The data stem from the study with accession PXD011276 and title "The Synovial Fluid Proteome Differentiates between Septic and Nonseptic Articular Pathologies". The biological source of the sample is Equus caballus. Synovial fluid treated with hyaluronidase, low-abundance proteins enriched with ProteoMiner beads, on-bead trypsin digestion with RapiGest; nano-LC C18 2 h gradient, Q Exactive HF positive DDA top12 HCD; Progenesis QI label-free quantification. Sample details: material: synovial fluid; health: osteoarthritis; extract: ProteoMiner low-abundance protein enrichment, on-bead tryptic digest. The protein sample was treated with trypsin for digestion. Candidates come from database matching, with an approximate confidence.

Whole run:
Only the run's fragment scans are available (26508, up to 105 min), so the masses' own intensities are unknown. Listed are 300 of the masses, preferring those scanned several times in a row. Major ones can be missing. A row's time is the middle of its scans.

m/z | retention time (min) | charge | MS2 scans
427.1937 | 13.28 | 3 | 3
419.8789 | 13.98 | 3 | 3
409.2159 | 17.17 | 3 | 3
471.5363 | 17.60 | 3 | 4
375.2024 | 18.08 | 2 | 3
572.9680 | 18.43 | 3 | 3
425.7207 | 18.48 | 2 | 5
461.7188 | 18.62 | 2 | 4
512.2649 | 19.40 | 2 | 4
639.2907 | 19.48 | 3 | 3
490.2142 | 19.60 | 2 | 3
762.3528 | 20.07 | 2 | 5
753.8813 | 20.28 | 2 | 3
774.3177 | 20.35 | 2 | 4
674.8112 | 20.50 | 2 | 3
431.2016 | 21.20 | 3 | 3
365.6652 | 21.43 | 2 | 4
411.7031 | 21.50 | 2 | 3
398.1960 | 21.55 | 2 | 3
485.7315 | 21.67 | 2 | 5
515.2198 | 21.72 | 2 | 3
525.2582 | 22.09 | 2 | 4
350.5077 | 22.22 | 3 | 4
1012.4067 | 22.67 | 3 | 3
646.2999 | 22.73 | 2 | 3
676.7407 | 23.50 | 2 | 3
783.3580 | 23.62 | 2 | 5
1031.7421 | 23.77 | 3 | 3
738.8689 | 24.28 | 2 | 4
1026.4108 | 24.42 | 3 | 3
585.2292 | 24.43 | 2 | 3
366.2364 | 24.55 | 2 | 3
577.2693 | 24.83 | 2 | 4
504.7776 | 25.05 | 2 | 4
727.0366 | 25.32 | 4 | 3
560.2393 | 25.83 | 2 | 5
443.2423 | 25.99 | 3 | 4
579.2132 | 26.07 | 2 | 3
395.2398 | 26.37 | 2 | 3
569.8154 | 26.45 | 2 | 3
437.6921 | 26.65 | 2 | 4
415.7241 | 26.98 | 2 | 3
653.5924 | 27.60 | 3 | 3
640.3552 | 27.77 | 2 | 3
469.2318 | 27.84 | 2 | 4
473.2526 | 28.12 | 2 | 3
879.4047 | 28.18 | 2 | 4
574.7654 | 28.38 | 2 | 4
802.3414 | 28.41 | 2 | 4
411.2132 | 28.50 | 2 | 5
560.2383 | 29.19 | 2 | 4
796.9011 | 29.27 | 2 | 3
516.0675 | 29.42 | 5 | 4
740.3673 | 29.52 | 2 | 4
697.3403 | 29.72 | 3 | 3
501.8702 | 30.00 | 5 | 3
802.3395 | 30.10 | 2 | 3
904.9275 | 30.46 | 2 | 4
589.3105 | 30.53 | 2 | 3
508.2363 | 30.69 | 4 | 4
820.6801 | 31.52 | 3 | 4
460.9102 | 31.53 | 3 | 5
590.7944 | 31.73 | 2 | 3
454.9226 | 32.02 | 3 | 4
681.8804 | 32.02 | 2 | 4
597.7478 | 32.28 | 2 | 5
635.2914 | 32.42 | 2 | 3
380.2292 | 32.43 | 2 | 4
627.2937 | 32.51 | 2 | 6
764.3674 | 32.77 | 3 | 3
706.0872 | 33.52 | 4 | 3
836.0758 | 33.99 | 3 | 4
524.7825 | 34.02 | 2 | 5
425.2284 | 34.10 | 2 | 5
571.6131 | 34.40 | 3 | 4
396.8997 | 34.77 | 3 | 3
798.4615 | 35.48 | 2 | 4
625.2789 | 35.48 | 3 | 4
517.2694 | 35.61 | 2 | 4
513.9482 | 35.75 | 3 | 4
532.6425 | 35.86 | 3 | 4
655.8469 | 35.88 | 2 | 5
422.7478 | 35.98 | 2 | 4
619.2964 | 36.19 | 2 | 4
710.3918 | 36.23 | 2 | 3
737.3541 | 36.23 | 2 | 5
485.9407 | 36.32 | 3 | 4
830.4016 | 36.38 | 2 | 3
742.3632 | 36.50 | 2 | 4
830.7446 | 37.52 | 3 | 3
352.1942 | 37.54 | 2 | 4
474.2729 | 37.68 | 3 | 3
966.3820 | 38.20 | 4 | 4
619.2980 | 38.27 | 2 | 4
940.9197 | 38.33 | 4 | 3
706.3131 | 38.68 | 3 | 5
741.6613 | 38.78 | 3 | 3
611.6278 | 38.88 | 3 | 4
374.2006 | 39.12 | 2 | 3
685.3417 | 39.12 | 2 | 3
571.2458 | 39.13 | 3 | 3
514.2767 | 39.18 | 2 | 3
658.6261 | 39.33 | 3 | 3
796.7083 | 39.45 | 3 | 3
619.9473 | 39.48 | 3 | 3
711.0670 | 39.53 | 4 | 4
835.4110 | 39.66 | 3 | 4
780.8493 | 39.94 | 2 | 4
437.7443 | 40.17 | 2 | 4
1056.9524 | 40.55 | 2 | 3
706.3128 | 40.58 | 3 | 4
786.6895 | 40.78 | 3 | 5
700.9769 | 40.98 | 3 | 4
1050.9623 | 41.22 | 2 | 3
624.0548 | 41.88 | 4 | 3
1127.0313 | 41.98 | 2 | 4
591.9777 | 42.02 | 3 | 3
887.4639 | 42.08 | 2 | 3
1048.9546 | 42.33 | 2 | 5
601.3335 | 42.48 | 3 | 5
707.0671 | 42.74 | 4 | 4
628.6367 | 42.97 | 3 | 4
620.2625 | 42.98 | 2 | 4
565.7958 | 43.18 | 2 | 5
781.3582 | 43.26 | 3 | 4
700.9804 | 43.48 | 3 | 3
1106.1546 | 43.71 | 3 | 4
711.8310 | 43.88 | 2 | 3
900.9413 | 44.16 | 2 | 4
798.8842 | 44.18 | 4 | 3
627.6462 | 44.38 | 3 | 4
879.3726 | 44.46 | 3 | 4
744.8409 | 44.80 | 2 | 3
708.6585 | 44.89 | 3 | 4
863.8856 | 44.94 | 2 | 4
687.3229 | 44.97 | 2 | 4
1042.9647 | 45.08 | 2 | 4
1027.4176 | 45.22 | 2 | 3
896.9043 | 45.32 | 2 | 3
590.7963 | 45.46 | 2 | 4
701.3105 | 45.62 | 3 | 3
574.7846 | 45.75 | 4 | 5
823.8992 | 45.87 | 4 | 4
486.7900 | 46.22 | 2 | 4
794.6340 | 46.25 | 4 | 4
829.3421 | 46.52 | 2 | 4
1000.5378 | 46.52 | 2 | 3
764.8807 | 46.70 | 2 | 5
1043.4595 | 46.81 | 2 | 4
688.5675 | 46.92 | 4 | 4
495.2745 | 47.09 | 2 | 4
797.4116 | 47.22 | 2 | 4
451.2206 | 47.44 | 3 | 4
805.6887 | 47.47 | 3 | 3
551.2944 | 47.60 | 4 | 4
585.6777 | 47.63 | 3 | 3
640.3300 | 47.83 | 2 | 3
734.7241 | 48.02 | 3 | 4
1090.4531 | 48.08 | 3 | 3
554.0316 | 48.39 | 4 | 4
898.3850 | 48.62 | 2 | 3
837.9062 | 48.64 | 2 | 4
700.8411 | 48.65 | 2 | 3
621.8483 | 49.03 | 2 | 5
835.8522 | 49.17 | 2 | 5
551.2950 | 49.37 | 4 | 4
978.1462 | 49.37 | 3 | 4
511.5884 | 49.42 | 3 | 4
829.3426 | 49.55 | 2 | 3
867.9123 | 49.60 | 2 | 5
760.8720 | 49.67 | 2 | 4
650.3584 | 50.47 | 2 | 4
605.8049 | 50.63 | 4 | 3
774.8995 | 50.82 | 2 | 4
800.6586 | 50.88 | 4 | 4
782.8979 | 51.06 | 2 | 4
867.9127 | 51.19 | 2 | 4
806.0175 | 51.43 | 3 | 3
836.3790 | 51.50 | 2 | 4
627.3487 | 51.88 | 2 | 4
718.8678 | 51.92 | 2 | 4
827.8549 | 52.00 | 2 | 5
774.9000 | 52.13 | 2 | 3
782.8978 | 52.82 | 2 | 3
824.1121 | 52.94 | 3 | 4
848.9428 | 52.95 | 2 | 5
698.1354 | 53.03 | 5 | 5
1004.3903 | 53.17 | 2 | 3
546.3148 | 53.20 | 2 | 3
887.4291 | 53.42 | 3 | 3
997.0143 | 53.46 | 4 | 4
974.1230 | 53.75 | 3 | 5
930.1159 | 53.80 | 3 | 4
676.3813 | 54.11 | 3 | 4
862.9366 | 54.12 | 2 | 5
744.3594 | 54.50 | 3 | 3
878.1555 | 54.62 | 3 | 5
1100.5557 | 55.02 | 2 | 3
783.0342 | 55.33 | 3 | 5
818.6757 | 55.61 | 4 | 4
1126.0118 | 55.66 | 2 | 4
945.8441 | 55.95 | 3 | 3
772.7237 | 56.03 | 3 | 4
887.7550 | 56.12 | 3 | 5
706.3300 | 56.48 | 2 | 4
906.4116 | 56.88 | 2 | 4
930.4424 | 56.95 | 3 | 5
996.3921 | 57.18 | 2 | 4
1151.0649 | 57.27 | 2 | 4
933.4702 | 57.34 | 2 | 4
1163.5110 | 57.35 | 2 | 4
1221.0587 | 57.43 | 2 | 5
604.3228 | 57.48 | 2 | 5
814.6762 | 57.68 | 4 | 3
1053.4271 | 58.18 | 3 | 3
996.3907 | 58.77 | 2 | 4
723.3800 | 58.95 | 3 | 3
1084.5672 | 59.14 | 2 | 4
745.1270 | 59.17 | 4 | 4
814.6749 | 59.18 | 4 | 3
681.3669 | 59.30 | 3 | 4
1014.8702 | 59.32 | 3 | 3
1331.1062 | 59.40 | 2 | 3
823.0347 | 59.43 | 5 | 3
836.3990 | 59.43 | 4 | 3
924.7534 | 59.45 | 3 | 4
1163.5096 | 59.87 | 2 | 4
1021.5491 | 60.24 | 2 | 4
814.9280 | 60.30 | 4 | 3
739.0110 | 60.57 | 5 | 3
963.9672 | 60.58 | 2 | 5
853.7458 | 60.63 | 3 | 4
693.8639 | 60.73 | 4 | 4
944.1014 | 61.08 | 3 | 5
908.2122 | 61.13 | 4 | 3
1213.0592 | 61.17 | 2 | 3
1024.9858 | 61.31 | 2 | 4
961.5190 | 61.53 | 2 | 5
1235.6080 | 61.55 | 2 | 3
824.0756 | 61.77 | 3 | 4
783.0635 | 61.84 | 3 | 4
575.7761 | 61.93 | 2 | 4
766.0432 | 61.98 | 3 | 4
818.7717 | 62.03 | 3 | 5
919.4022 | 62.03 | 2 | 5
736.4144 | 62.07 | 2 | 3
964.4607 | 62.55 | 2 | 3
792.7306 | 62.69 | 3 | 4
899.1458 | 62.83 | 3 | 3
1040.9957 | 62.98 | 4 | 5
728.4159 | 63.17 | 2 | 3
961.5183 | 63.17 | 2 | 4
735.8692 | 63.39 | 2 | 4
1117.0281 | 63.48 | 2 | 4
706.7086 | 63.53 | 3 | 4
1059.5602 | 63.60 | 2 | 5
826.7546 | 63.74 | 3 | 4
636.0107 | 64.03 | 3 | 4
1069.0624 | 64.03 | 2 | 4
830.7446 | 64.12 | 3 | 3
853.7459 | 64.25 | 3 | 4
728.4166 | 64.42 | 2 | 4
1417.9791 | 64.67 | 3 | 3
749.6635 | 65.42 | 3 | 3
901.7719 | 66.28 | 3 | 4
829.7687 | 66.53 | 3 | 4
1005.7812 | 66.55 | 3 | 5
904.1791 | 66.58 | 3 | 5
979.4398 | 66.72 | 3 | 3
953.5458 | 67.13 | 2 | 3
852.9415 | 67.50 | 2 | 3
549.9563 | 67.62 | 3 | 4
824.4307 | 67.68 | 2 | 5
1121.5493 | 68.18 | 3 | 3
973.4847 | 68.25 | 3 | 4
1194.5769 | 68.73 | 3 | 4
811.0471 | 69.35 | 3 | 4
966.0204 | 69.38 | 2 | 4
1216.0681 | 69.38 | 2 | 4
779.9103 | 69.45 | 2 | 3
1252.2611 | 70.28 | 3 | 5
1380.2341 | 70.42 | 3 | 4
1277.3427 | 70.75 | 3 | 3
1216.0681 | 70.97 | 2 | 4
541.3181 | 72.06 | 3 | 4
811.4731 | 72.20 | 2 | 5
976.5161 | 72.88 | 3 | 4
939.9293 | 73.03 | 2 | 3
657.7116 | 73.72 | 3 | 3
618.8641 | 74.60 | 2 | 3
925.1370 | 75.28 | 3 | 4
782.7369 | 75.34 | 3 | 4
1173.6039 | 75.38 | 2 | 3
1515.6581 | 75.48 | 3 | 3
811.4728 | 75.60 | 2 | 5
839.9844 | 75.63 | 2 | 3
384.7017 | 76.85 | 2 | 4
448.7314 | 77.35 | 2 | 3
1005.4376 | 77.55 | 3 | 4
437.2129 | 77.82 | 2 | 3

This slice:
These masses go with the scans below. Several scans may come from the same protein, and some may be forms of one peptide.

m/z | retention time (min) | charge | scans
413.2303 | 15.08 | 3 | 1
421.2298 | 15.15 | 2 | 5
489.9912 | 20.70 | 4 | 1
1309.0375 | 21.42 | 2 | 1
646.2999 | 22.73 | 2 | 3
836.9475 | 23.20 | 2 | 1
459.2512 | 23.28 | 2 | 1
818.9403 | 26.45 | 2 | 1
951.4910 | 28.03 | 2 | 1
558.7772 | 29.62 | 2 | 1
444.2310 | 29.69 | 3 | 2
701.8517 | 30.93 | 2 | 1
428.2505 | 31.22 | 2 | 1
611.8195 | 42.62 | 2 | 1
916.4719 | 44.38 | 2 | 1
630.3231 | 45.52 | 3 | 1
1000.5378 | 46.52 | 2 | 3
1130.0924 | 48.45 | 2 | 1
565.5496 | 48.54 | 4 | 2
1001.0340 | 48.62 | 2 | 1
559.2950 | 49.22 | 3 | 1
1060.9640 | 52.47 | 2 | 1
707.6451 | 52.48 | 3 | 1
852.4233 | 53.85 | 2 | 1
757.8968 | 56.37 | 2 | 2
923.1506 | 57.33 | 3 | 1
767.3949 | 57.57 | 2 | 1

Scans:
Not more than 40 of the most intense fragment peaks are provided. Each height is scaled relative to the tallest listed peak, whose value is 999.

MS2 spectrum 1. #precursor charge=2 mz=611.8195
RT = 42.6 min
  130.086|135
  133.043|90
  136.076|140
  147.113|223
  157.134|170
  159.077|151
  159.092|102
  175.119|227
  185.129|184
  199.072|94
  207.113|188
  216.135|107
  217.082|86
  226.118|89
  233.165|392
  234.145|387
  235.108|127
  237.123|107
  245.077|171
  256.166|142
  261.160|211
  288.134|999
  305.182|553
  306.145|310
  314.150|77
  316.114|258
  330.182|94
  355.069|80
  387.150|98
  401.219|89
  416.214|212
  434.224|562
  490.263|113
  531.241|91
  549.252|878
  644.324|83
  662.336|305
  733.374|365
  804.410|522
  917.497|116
Best candidate: ASFLAAIDEASK
Assignment confidence: high
Assignments:
130.09: y1-NH3
147.11: y1
157.13: internal LA-CO
159.08: b2
185.13: internal LA
207.11: internal SF-CO
216.14: y2-H2O
217.08: internal DE-CO
233.17: internal FL-CO
234.15: y2
235.11: internal SF
245.08: internal DE
256.17: internal LAA
261.16: internal FL
288.13: b3-H2O
305.18: y3
306.15: b3
316.11: internal DEA
401.22: b4-H2O
416.21: y4-H2O
434.22: y4
490.26: b5
531.24: y5-H2O
549.25: y5
644.32: y6-H2O
662.34: y6
733.37: y7
804.41: y8
917.50: y9

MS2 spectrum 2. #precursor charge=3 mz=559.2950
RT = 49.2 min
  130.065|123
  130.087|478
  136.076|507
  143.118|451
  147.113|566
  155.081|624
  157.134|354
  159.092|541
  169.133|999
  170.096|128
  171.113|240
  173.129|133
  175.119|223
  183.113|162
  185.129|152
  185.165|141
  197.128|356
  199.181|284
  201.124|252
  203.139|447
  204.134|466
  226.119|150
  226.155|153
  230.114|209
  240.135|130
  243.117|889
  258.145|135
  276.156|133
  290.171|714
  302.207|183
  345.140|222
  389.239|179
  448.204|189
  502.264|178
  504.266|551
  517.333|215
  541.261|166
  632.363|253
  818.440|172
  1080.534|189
Best candidate: LGPVTQDFWDKLEK
Assignment confidence: high
Assignments:
130.09: y1-NH3
143.12: a2
147.11: y1
159.09: Imm-W
171.11: b2
258.15: y2-H2O
276.16: y2
345.14: internal TQD
389.24: y3
517.33: y4
541.26: internal PVTQD
632.36: y5
818.44: y6
1080.53: y8

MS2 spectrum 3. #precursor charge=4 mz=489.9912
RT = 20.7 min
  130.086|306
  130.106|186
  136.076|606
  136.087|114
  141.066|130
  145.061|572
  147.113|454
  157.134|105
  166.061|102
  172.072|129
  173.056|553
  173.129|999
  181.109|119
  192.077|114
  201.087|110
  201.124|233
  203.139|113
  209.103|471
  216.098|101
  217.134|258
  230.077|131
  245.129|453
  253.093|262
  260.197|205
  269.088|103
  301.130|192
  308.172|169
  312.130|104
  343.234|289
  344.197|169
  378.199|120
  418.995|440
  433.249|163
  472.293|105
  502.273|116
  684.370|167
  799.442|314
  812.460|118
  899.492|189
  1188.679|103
Best candidate: DGGGASLAEYHSKASEHLK
Assignment confidence: fairly high
Assignments:
130.09: y1-NH3
136.08: Imm-Y
145.06: a2
147.11: y1
172.07: internal GGG
173.06: b2
216.10: internal GAS
230.08: b3
260.20: y2
269.09: b4-H2O
684.37: y6
812.46: y7
899.49: y8

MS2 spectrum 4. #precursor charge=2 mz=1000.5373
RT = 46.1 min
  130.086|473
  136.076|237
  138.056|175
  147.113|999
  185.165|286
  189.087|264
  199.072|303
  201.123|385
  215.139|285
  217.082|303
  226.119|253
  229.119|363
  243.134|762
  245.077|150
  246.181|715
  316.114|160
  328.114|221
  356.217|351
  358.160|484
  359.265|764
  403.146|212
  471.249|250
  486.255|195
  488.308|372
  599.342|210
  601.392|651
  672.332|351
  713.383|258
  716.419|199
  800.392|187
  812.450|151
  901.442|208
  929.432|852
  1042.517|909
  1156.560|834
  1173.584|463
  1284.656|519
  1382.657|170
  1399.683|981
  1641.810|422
Best candidate: DTEGLRQELNKDLELVK
Assignment confidence: high
Assignments:
130.09: y1-NH3
147.11: y1
189.09: a2
199.07: b2-H2O
201.12: internal DL-CO
215.14: internal EL-CO
217.08: b2
229.12: internal DL
243.13: internal EL
246.18: y2
328.11: b3-H2O
356.22: internal LEL
358.16: internal DLE
359.27: y3
403.15: b4
471.25: internal DLEL
486.26: internal KDLE
488.31: y4
601.39: y5
672.33: b6
716.42: y6
800.39: b7
901.44: a8
929.43: b8
1042.52: b9
1156.56: b10
1284.66: b11
1382.66: b12-NH3
1399.68: b12
1641.81: b14

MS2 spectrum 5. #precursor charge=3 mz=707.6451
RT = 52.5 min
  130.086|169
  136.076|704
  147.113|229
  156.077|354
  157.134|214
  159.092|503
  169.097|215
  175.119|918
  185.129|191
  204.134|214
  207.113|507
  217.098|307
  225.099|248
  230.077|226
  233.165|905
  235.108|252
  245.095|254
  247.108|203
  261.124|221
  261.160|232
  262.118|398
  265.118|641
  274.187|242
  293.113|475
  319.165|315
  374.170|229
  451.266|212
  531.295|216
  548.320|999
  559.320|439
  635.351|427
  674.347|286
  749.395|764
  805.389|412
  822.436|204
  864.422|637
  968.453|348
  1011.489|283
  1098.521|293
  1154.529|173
Best candidate: FLGSNDEEMSFDNSPYIR
Assignment confidence: high
Assignments:
136.08: Imm-Y
175.12: y1
207.11: internal SF-CO
217.10: internal SF-H2O
230.08: internal ND
233.17: a2
235.11: internal SF
261.12: internal PY
261.16: b2
451.27: y3
531.30: y4-NH3
548.32: y4
635.35: y5
749.40: y6
864.42: y7
1011.49: y8
1098.52: y9
Probable second peptide in the scan: FNWYMDGVEVR (2+), giving b2 262.12, y2 274.19, y5 559.32, y6 674.35, y7 805.39, y8 968.45, y9 1154.53

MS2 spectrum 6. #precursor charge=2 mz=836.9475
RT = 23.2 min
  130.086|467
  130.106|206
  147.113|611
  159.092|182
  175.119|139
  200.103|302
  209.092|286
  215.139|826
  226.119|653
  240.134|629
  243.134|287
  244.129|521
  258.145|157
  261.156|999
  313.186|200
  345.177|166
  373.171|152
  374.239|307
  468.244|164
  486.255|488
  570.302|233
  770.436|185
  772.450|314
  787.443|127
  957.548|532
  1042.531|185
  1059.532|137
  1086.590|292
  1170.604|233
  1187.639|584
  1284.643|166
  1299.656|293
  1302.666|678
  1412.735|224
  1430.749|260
Best candidate: LEKDTEGLRQELNK
Assignment confidence: high
Assignments:
130.09: y1-NH3
147.11: y1
215.14: a2
240.13: internal EK-H2O
243.13: b2
244.13: y2-NH3
258.15: internal EK
261.16: y2
345.18: internal KDT
373.17: internal EKD
374.24: y3
468.24: b4-H2O
486.26: b4
787.44: y6
957.55: y8
1086.59: y9
1170.60: b10
1187.64: y10
1284.64: y11-H2O
1299.66: b11
1302.67: y11
1412.74: b12
1430.75: y12

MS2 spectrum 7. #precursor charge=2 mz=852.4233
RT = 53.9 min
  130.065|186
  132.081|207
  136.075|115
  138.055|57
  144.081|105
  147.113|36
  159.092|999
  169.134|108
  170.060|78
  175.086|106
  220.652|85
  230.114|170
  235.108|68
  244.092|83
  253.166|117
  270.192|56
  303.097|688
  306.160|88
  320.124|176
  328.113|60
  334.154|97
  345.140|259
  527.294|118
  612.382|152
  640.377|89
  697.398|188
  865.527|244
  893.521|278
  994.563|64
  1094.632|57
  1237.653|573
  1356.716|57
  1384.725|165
Best candidate: LREQLGPVTQDFWD
Assignment confidence: high
Assignments:
159.09: Imm-W
230.11: internal TQ
244.09: internal QD
253.17: b2-NH3
270.19: b2
306.16: internal FW-CO
320.12: y2
334.15: internal FW
345.14: internal TQD
527.29: b4
612.38: a5
640.38: b5
697.40: b6
865.53: a8
893.52: b8
994.56: b9
1237.65: b11
1384.73: b12

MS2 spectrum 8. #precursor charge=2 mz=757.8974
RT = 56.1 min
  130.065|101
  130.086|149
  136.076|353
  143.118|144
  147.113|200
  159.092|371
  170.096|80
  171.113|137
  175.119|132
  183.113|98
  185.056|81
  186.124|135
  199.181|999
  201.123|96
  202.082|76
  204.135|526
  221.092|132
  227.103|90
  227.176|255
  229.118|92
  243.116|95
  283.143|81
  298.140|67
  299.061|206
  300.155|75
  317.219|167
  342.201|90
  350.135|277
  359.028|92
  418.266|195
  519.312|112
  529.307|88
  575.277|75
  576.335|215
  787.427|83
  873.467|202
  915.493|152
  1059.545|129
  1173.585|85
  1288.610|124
Best candidate: LLDNWD(-18.01)SLGTTLGK
Assignment confidence: low
Runners-up: LLDNWDS(-18.01)LGTTLGK [low]
The fragments leave the site open.
Assignments under the best match:
130.09: y1-NH3
143.12: internal LG-CO
147.11: y1
159.09: Imm-W
171.11: internal LG
183.11: internal SL-H2O
185.06: internal D(-18.01)S
186.12: y2-H2O
199.18: a2
201.12: internal SL
204.14: y2
227.18: b2
229.12: internal LD
298.14: internal D(-18.01)SL
317.22: y3
342.20: b3
418.27: y4
519.31: y5
576.34: y6
873.47: y9
1059.55: y10
1173.59: y11
1288.61: y12

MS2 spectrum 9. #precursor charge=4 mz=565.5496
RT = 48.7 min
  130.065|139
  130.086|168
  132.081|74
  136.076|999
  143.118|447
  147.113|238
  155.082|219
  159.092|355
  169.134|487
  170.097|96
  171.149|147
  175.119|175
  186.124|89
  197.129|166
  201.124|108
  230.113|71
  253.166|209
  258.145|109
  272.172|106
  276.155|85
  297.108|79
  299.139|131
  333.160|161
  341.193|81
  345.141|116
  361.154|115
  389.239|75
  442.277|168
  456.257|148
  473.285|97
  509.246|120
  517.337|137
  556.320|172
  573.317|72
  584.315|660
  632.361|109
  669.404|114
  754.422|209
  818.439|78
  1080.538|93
Relative to scan 2, the neutral mass is about 583.31 Da heavier. The peaks in common include scan 2's y1, y2, y3, y4, y5, y6 and y8. Moved by the same mass: that scan's b2 to 754.42 (b6 here).
Best candidate: (+57.02)-LREQLGPVTQDFWDKLEK
Assignment confidence: medium
Assignments:
130.09: y1-NH3
143.12: a1
147.11: y1
159.09: Imm-W
258.15: y2-H2O
276.16: y2
345.14: internal TQD
389.24: y3
456.26: b3
517.34: y4
556.32: a4
584.32: b4
632.36: y5
754.42: b6
818.44: y6
1080.54: y8

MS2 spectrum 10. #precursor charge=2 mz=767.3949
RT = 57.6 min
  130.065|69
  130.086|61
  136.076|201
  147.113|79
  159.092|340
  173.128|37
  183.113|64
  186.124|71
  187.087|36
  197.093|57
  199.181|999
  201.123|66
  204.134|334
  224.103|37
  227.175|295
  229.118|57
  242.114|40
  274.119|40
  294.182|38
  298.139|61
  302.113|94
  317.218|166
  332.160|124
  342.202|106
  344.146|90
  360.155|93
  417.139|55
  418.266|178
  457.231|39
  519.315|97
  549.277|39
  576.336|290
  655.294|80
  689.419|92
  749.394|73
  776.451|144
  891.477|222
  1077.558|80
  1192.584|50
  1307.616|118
Best candidate: LLDN(+0.98)WDSLGTTLGK
Assignment confidence: high
Assignments:
130.09: y1-NH3
147.11: y1
159.09: Imm-W
173.13: internal SL-CO
183.11: internal SL-H2O
186.12: y2-H2O
199.18: a2
201.12: internal SL
204.13: y2
227.18: b2
229.12: internal LD
274.12: internal N(+0.98)W-CO
302.11: internal N(+0.98)W
317.22: y3
342.20: b3
344.15: internal LDN(+0.98)
417.14: internal DN(+0.98)W
418.27: y4
457.23: b4
519.32: y5
576.34: y6
689.42: y7
776.45: y8
891.48: y9
1077.56: y10
1192.58: y11
1307.62: y12

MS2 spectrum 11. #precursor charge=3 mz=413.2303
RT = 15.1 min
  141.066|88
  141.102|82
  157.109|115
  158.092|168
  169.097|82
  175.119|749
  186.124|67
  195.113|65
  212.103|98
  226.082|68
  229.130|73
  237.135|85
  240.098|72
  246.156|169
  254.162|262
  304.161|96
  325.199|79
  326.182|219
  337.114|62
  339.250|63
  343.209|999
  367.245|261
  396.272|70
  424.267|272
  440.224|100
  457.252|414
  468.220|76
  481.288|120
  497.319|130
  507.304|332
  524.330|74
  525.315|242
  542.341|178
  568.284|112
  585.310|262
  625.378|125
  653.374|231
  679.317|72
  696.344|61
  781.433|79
Best candidate: RPLGTQQNPAR
Assignment confidence: high
Assignments:
141.10: internal PA-CO
157.11: y1-H2O
158.09: y1-NH3
169.10: internal PA
175.12: y1
212.10: internal NP
229.13: y4 2+
237.14: b2-NH3
246.16: y2
254.16: b2
325.20: y3-H2O
326.18: y3-NH3
339.25: a3
343.21: y3
367.25: b3
396.27: a4
424.27: b4
440.22: y4-NH3
457.25: y4
468.22: internal QQNP
497.32: a5
507.30: b5-H2O
525.32: b5
568.28: y5-NH3
585.31: y5
625.38: a6
653.37: b6
696.34: y6-NH3
781.43: b7

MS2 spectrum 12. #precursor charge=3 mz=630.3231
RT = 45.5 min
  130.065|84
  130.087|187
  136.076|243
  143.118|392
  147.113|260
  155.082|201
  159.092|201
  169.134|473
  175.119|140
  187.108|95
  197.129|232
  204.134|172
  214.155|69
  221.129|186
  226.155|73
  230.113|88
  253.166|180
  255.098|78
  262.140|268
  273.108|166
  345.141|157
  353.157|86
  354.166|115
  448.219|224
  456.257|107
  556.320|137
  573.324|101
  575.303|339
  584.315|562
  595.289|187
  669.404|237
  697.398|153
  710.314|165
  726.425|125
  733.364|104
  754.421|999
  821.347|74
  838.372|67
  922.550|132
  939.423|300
Best candidate: (+57.02)-LREQLGPVTQDFWDK
Assignment confidence: medium
Runners-up: LRE(+57.02)QLGPVTQDFWDK [very low]
The fragments leave the site open.
Assignments under the best match:
130.09: y1-NH3
143.12: a1
147.11: y1
155.08: internal GP
159.09: Imm-W
169.13: internal PV-CO
197.13: internal PV
230.11: internal TQ
262.14: y2
345.14: internal TQD
448.22: y3
456.26: b3
556.32: a4
584.32: b4
595.29: y4
669.40: a5
697.40: b5
710.31: y5
726.43: a6
754.42: b6
821.35: y6-NH3
838.37: y6
939.42: y7

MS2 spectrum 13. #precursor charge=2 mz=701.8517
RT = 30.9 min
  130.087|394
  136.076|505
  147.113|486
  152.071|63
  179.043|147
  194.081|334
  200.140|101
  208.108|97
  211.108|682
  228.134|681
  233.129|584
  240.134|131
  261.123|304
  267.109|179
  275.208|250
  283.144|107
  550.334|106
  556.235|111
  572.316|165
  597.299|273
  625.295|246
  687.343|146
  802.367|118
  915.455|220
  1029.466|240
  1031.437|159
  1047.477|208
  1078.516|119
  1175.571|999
Best candidate: VQPYLDDFQKK plus a sodium ion in place of a proton (+21.982 Da), site not determined
Assignment confidence: fairly high
Assignments:
130.09: y1-NH3
136.08: Imm-Y
147.11: y1
200.14: a2
211.11: b2-NH3
228.13: b2
233.13: internal PY-CO
261.12: internal PY
275.21: y2
550.33: y4
687.34: y5
802.37: y6
915.46: y7
1078.52: y8
1175.57: y9

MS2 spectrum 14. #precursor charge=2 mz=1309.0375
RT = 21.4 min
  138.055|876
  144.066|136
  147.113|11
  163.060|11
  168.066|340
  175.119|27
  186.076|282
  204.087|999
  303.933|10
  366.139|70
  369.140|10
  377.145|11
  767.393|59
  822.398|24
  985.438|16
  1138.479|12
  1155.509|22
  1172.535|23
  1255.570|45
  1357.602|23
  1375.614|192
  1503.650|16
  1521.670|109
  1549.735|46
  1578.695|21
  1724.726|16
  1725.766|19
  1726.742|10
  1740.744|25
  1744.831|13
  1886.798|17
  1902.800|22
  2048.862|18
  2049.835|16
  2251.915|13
Best candidate: not identified

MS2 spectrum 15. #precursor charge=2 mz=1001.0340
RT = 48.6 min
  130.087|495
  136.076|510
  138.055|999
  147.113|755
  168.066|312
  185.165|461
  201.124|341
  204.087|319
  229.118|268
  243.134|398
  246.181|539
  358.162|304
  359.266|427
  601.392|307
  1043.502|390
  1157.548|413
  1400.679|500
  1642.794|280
Relative to scan 4, the neutral mass is about 0.99 Da heavier. Recurring here: scan 4's y1, y2, y3 and y5. Moved by the same mass: that scan's b9 to 1043.50, b10 to 1157.55, b12 to 1400.68, b14 to 1642.79.
Best candidate: DTEGLRQ(+0.98)ELNKDLELVK
Assignment confidence: medium
Runners-up: DTEGLRQELN(+0.98)KDLELVK [very low]
The fragments leave the site open.
Assignments under the best match:
130.09: y1-NH3
147.11: y1
201.12: internal DL-CO
229.12: internal DL
243.13: internal EL
246.18: y2
358.16: internal DLE
359.27: y3
601.39: y5
1043.50: b9
1157.55: b10
1400.68: b12
1642.79: b14

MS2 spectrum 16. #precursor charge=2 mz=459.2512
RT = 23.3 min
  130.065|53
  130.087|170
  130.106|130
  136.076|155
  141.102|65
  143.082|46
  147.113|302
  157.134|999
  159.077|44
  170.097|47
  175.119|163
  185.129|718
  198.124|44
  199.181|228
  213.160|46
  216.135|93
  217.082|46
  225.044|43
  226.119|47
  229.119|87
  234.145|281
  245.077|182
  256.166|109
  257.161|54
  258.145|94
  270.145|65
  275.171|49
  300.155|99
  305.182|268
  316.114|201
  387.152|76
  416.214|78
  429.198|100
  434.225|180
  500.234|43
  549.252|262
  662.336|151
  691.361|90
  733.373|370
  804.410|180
Relative to scan 1, the neutral mass is about 305.14 Da lighter. The peaks in common include scan 1's y1, y2, y3, y4, y5, y6, y7 and y8. Shifted by that mass: that scan's b5 to 185.13 (b2 here).
Best candidate: LAAIDEASK
Assignment confidence: high
Assignments:
130.09: y1-NH3
143.08: internal AA
147.11: y1
157.13: a2
159.08: internal AS
185.13: b2
216.14: y2-H2O
217.08: internal DE-CO
229.12: internal ID
234.15: y2
245.08: internal DE
256.17: b3
300.16: internal AID
305.18: y3
316.11: internal DEA
416.21: y4-H2O
429.20: internal AIDE
434.23: y4
549.25: y5
662.34: y6
733.37: y7
804.41: y8

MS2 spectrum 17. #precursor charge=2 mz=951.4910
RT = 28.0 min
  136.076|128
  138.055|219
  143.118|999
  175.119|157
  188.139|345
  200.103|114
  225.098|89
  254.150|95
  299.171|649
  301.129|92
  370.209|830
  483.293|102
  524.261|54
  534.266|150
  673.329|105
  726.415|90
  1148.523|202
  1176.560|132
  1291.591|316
Best candidate: (+57.02)-LQALKDGGGASLAEYHSK
Assignment confidence: low
Assignments:
136.08: Imm-Y
143.12: a1
200.10: internal QA
225.10: internal HS
299.17: b2
301.13: internal YH
370.21: b3
483.29: b4
534.27: y4
726.42: b6
1176.56: y12
1291.59: y13

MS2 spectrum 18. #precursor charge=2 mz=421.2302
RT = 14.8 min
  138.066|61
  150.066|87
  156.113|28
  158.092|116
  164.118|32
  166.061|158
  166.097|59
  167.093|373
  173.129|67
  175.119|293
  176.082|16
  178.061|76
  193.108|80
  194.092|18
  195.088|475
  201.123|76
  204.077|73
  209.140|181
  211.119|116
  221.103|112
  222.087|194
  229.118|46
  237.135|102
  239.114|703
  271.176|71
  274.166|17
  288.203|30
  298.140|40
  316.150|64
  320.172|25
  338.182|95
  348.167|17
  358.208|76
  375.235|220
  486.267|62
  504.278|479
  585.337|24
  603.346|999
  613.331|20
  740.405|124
Best candidate: THVESLR
Assignment confidence: high
Assignments:
158.09: y1-NH3
173.13: internal SL-CO
175.12: y1
201.12: internal SL
209.14: internal HV-CO
211.12: a2
221.10: b2-H2O
229.12: internal VE
237.14: internal HV
239.11: b2
271.18: y2-NH3
288.20: y2
298.14: internal VES-H2O
316.15: internal VES
320.17: b3-H2O
338.18: b3
358.21: y3-NH3
375.24: y3
486.27: y4-H2O
504.28: y4
585.34: y5-H2O
603.35: y5
740.41: y6

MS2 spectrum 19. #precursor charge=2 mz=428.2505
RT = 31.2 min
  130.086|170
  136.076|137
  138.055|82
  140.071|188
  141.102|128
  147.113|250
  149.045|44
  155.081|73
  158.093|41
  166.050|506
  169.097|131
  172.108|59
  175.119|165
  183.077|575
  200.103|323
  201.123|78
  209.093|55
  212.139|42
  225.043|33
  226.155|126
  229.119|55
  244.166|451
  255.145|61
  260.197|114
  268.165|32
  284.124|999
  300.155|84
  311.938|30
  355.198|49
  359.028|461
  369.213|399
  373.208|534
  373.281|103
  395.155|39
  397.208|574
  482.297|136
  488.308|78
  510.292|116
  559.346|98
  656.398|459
Best candidate: AQPADLLK
Assignment confidence: high
Assignments:
130.09: y1-NH3
147.11: y1
172.11: a2
183.08: b2-NH3
200.10: b2
260.20: y2
284.12: internal PAD
300.16: internal ADL
373.28: y3
397.21: internal PADL
488.31: y4
510.29: internal PADLL
559.35: y5
656.40: y6

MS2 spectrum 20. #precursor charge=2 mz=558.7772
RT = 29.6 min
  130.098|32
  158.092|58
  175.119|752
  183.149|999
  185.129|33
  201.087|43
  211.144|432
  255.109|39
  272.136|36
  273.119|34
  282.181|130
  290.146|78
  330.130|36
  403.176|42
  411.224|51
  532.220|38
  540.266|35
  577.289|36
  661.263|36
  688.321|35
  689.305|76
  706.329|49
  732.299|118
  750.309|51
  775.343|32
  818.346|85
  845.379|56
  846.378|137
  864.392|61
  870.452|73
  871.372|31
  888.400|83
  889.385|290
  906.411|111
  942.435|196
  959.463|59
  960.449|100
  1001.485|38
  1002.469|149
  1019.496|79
Best candidate: PLAEEMRDR
Assignment confidence: high
Assignments:
158.09: y1-NH3
175.12: y1
183.15: a2
185.13: internal LA
201.09: internal AE
211.14: b2
272.14: y2-H2O
273.12: y2-NH3
282.18: b3
290.15: y2
330.13: internal AEE
403.18: internal MRD
411.22: b4
532.22: internal EMRD
540.27: b5
577.29: y4
688.32: y5-H2O
689.31: y5-NH3
706.33: y5
818.35: y6-NH3
888.40: y7-H2O
889.39: y7-NH3
906.41: y7
942.44: b8
1001.49: y8-H2O
1002.47: y8-NH3
1019.50: y8

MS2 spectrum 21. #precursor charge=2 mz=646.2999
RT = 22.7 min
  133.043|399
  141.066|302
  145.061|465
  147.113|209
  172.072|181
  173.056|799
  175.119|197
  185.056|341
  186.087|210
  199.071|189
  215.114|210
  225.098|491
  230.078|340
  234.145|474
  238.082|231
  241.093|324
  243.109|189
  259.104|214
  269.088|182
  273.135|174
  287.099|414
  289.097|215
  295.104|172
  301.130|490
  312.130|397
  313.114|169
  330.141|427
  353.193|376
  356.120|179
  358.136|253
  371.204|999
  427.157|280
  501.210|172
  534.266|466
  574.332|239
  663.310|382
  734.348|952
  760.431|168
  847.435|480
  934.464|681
Relative to scan 3, this peptide measures about 665.35 Da lighter. Shared peaks include that scan's b2, b3 and y1. Shifted by that mass: that scan's y8 to 234.15 (y2 here).
Best candidate: DGGGASLAEYHSK
Assignment confidence: high
Assignments:
145.06: a2
147.11: y1
172.07: internal GGG
173.06: b2
186.09: internal GGA
225.10: internal HS
230.08: b3
234.15: y2
243.11: internal GGGA
259.10: a4
269.09: b4-H2O
273.14: internal YH-CO
287.10: b4
301.13: internal YH
330.14: a5
353.19: y3-H2O
358.14: b5
371.20: y3
427.16: b6-H2O
501.21: internal AEYH
534.27: y4
663.31: y5
734.35: y6
847.44: y7
934.46: y8

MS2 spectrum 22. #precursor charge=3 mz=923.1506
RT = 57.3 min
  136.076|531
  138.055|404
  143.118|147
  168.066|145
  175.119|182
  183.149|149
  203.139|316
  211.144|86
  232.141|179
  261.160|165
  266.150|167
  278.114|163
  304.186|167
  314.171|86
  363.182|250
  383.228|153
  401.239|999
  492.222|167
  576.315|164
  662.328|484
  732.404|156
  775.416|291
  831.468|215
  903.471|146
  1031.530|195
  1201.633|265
Best candidate: KGSQAFLVSIYNEQGIQQIGLEMGR as its M+1 isotope
Assignment confidence: fairly high
Assignments:
136.08: Imm-Y
175.12: y1
232.14: y2
261.16: internal FL
278.11: internal YN
363.18: y3
492.22: y4
662.33: y6
732.40: b7
775.42: y7
831.47: b8
903.47: y8
1031.53: y9
1201.63: y11

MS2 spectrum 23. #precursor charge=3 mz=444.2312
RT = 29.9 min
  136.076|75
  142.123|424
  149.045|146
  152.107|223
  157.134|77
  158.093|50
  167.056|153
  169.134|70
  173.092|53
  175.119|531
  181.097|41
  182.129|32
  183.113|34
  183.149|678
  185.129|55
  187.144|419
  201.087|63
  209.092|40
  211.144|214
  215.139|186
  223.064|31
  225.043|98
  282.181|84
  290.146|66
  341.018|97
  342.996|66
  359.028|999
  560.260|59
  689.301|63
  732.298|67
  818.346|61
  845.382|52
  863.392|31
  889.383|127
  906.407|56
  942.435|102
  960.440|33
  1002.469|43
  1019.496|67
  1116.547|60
Against scan 20, this peptide measures about 214.13 Da heavier. The peaks in common include scan 20's y1, y2, y7 and y8.
Best candidate: LTPLAEEMRDR
Assignment confidence: high
Assignments:
158.09: y1-NH3
175.12: y1
187.14: a2
215.14: b2
282.18: internal PLA
290.15: y2
560.26: y4-NH3
689.30: y5-NH3
818.35: y6-NH3
889.38: y7-NH3
906.41: y7
1002.47: y8-NH3
1019.50: y8
1116.55: y9

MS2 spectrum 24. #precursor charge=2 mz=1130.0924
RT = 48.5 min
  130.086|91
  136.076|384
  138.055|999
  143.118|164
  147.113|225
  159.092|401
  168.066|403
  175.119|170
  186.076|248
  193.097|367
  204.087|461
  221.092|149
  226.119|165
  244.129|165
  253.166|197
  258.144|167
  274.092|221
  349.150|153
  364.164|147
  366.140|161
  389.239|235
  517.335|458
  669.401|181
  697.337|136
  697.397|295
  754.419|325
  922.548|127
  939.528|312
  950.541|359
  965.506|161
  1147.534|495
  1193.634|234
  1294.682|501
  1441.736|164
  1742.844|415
Best candidate: LRE(+57.02)QLGPVTQDFWDKLEK
Assignment confidence: very low
Runners-up: (+57.02)-LREQLGPVTQDFWDKLEK [very low]
The fragments leave the site open.
Assignments under the best match:
130.09: y1-NH3
147.11: y1
159.09: Imm-W
244.13: internal DK
253.17: b2-NH3
258.14: y2-H2O
389.24: y3
517.34: y4
669.40: a5
697.40: b5
754.42: b6
922.55: a8
950.54: b8
965.51: y7
1294.68: b11
1441.74: b12
1742.84: b14

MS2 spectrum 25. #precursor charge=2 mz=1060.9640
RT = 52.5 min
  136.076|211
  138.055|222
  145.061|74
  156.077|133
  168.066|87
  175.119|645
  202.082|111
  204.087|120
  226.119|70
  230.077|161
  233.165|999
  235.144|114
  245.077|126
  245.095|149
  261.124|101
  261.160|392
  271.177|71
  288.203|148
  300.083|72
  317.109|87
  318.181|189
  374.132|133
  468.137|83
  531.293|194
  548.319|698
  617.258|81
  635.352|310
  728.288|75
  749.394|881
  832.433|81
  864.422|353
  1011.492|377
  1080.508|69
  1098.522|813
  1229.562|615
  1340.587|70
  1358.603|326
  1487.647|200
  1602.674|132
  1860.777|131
Same neutral mass as scan 5, in a different charge state and at about the same time. The peaks in common include scan 5's b2, y1, y4, y5, y6, y7, y8 and y9.
Best candidate: FLGSNDEEMSFDNSPYIR
Assignment confidence: high
Assignments:
136.08: Imm-Y
145.06: internal GS
175.12: y1
202.08: internal SN
230.08: internal ND
233.17: a2
245.08: internal DE
261.12: internal PY
261.16: b2
271.18: y2-NH3
288.20: y2
317.11: internal SND
318.18: b3
374.13: internal GSND
531.29: y4-NH3
548.32: y4
617.26: b6-NH3
635.35: y5
749.39: y6
864.42: y7
1011.49: y8
1080.51: y9-H2O
1098.52: y9
1229.56: y10
1340.59: y11-H2O
1358.60: y11
1487.65: y12
1602.67: y13
1860.78: y16

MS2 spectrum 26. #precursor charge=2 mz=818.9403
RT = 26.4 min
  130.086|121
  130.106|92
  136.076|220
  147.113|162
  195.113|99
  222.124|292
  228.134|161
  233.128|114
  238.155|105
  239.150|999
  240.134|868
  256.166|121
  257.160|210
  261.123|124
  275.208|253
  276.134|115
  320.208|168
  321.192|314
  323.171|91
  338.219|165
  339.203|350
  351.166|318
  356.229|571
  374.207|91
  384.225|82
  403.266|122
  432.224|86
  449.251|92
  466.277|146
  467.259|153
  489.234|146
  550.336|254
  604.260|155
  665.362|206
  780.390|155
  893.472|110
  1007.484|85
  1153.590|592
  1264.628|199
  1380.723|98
Against scan 13, this peptide measures about 234.18 Da heavier. The peaks in common include scan 13's y1, y2 and y4.
Best candidate: QKVQPYLDDFQKK
Assignment confidence: high
Assignments:
130.09: y1-NH3
136.08: Imm-Y
147.11: y1
228.13: internal VQ
233.13: internal PY-CO
239.15: b2-H2O
240.13: b2-NH3
257.16: b2
261.12: internal PY
275.21: y2
276.13: internal FQ
338.22: b3-H2O
339.20: b3-NH3
356.23: b3
374.21: internal PYL
403.27: y3
466.28: b4-H2O
467.26: b4-NH3
489.23: internal PYLD
550.34: y4
604.26: internal PYLDD
665.36: y5
780.39: y6
893.47: y7
1153.59: y9
1264.63: y10-NH3
1380.72: y11

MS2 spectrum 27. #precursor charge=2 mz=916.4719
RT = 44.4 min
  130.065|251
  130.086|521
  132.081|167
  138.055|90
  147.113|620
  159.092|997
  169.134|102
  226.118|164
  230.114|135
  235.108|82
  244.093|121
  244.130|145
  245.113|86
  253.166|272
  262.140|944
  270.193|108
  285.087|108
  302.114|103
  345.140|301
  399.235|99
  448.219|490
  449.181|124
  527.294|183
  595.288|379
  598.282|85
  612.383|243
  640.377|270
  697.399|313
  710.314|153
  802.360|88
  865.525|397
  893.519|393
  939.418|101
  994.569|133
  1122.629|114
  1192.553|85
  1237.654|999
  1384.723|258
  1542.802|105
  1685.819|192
Relative to scan 7, this peptide measures about 128.10 Da heavier. Recurring here: scan 7's b2, b4, b5, b6, b8, b9, b11 and b12. Shifted by that mass: that scan's y2 to 448.22 (y3 here).
Best candidate: LREQLGPVTQDFWDK
Assignment confidence: high
Assignments:
130.09: y1-NH3
147.11: y1
159.09: Imm-W
230.11: internal TQ
244.09: internal QD
244.13: y2-H2O
245.11: y2-NH3
253.17: b2-NH3
262.14: y2
270.19: b2
302.11: internal WD
345.14: internal TQD
399.24: b3
448.22: y3
449.18: internal DFW
527.29: b4
595.29: y4
612.38: a5
640.38: b5
697.40: b6
710.31: y5
865.53: a8
893.52: b8
939.42: y7
994.57: b9
1122.63: b10
1192.55: y10
1237.65: b11
1384.72: b12
1685.82: b14

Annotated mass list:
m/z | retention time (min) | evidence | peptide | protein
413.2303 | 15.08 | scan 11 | RPLGTQQNPAR | COL5A1
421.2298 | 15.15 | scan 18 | THVESLR | APOA1
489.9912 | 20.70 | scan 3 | DGGGASLAEYHSKASEHLK | APOA1
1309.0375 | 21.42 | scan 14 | unlabelled | -
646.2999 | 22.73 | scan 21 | DGGGASLAEYHSK | APOA1
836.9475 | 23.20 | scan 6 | LEKDTEGLRQELNK | APOA1
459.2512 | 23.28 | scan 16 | LAAIDEASK | APOA1
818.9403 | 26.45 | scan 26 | QKVQPYLDDFQKK | APOA1
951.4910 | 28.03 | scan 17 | (+57.02)-LQALKDGGGASLAEYHSK (only a guess) | APOA1, if the peptide is right
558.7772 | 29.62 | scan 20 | PLAEEMRDR | APOA1
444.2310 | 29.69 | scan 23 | LTPLAEEMRDR | APOA1
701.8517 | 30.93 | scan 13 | VQPYLDDFQKK with a sodium ion in place of a proton (+21.982 Da) (unlocalised) | APOA1
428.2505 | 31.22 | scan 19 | AQPADLLK | COL5A1
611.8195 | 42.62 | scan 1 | ASFLAAIDEASK | APOA1
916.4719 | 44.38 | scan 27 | LREQLGPVTQDFWDK | APOA1
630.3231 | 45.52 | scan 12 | (+57.02)-LREQLGPVTQDFWDK (uncertain) | APOA1, if the peptide is right
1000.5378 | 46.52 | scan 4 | DTEGLRQELNKDLELVK | APOA1
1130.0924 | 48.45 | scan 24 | LRE(+57.02)QLGPVTQDFWDKLEK (only a guess) | APOA1, if the peptide is right
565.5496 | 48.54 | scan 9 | (+57.02)-LREQLGPVTQDFWDKLEK (uncertain) | APOA1, if the peptide is right
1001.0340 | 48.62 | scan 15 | DTEGLRQ(+0.98)ELNKDLELVK (uncertain) | APOA1, if the peptide is right
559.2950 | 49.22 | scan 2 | LGPVTQDFWDKLEK | APOA1
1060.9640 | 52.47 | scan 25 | FLGSNDEEMSFDNSPYIR | COL5A1
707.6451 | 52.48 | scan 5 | FLGSNDEEMSFDNSPYIR | COL5A1
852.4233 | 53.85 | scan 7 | LREQLGPVTQDFWD | APOA1
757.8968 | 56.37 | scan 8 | LLDNWD(-18.01)SLGTTLGK (site uncertain) | APOA1
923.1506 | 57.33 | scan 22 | KGSQAFLVSIYNEQGIQQIGLEMGR as its M+1 isotope | COL5A1
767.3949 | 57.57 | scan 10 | LLDN(+0.98)WDSLGTTLGK | APOA1

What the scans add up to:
- Scans 1, 2, 3, 4, 6, 7, 8, 10, 13, 16, 18, 20, 21, 23, 26 and 27: 15 peptides of Apolipoprotein A-I (APOA1, A0A9L0RR06). These scans cover residues 69-130, 149-159, 162-168, 191-209 and 235-246 of its 251 residues. Scans 9, 12, 15, 17 and 24 may belong here too.
- Scans 5, 11, 19, 22 and 25: 4 peptides of Collagen type V alpha 1 chain (COL5A1, A0A5F5PRZ7). These scans cover residues 38-45, 111-135, 1632-1642 and 1771-1788 of its 1843 residues.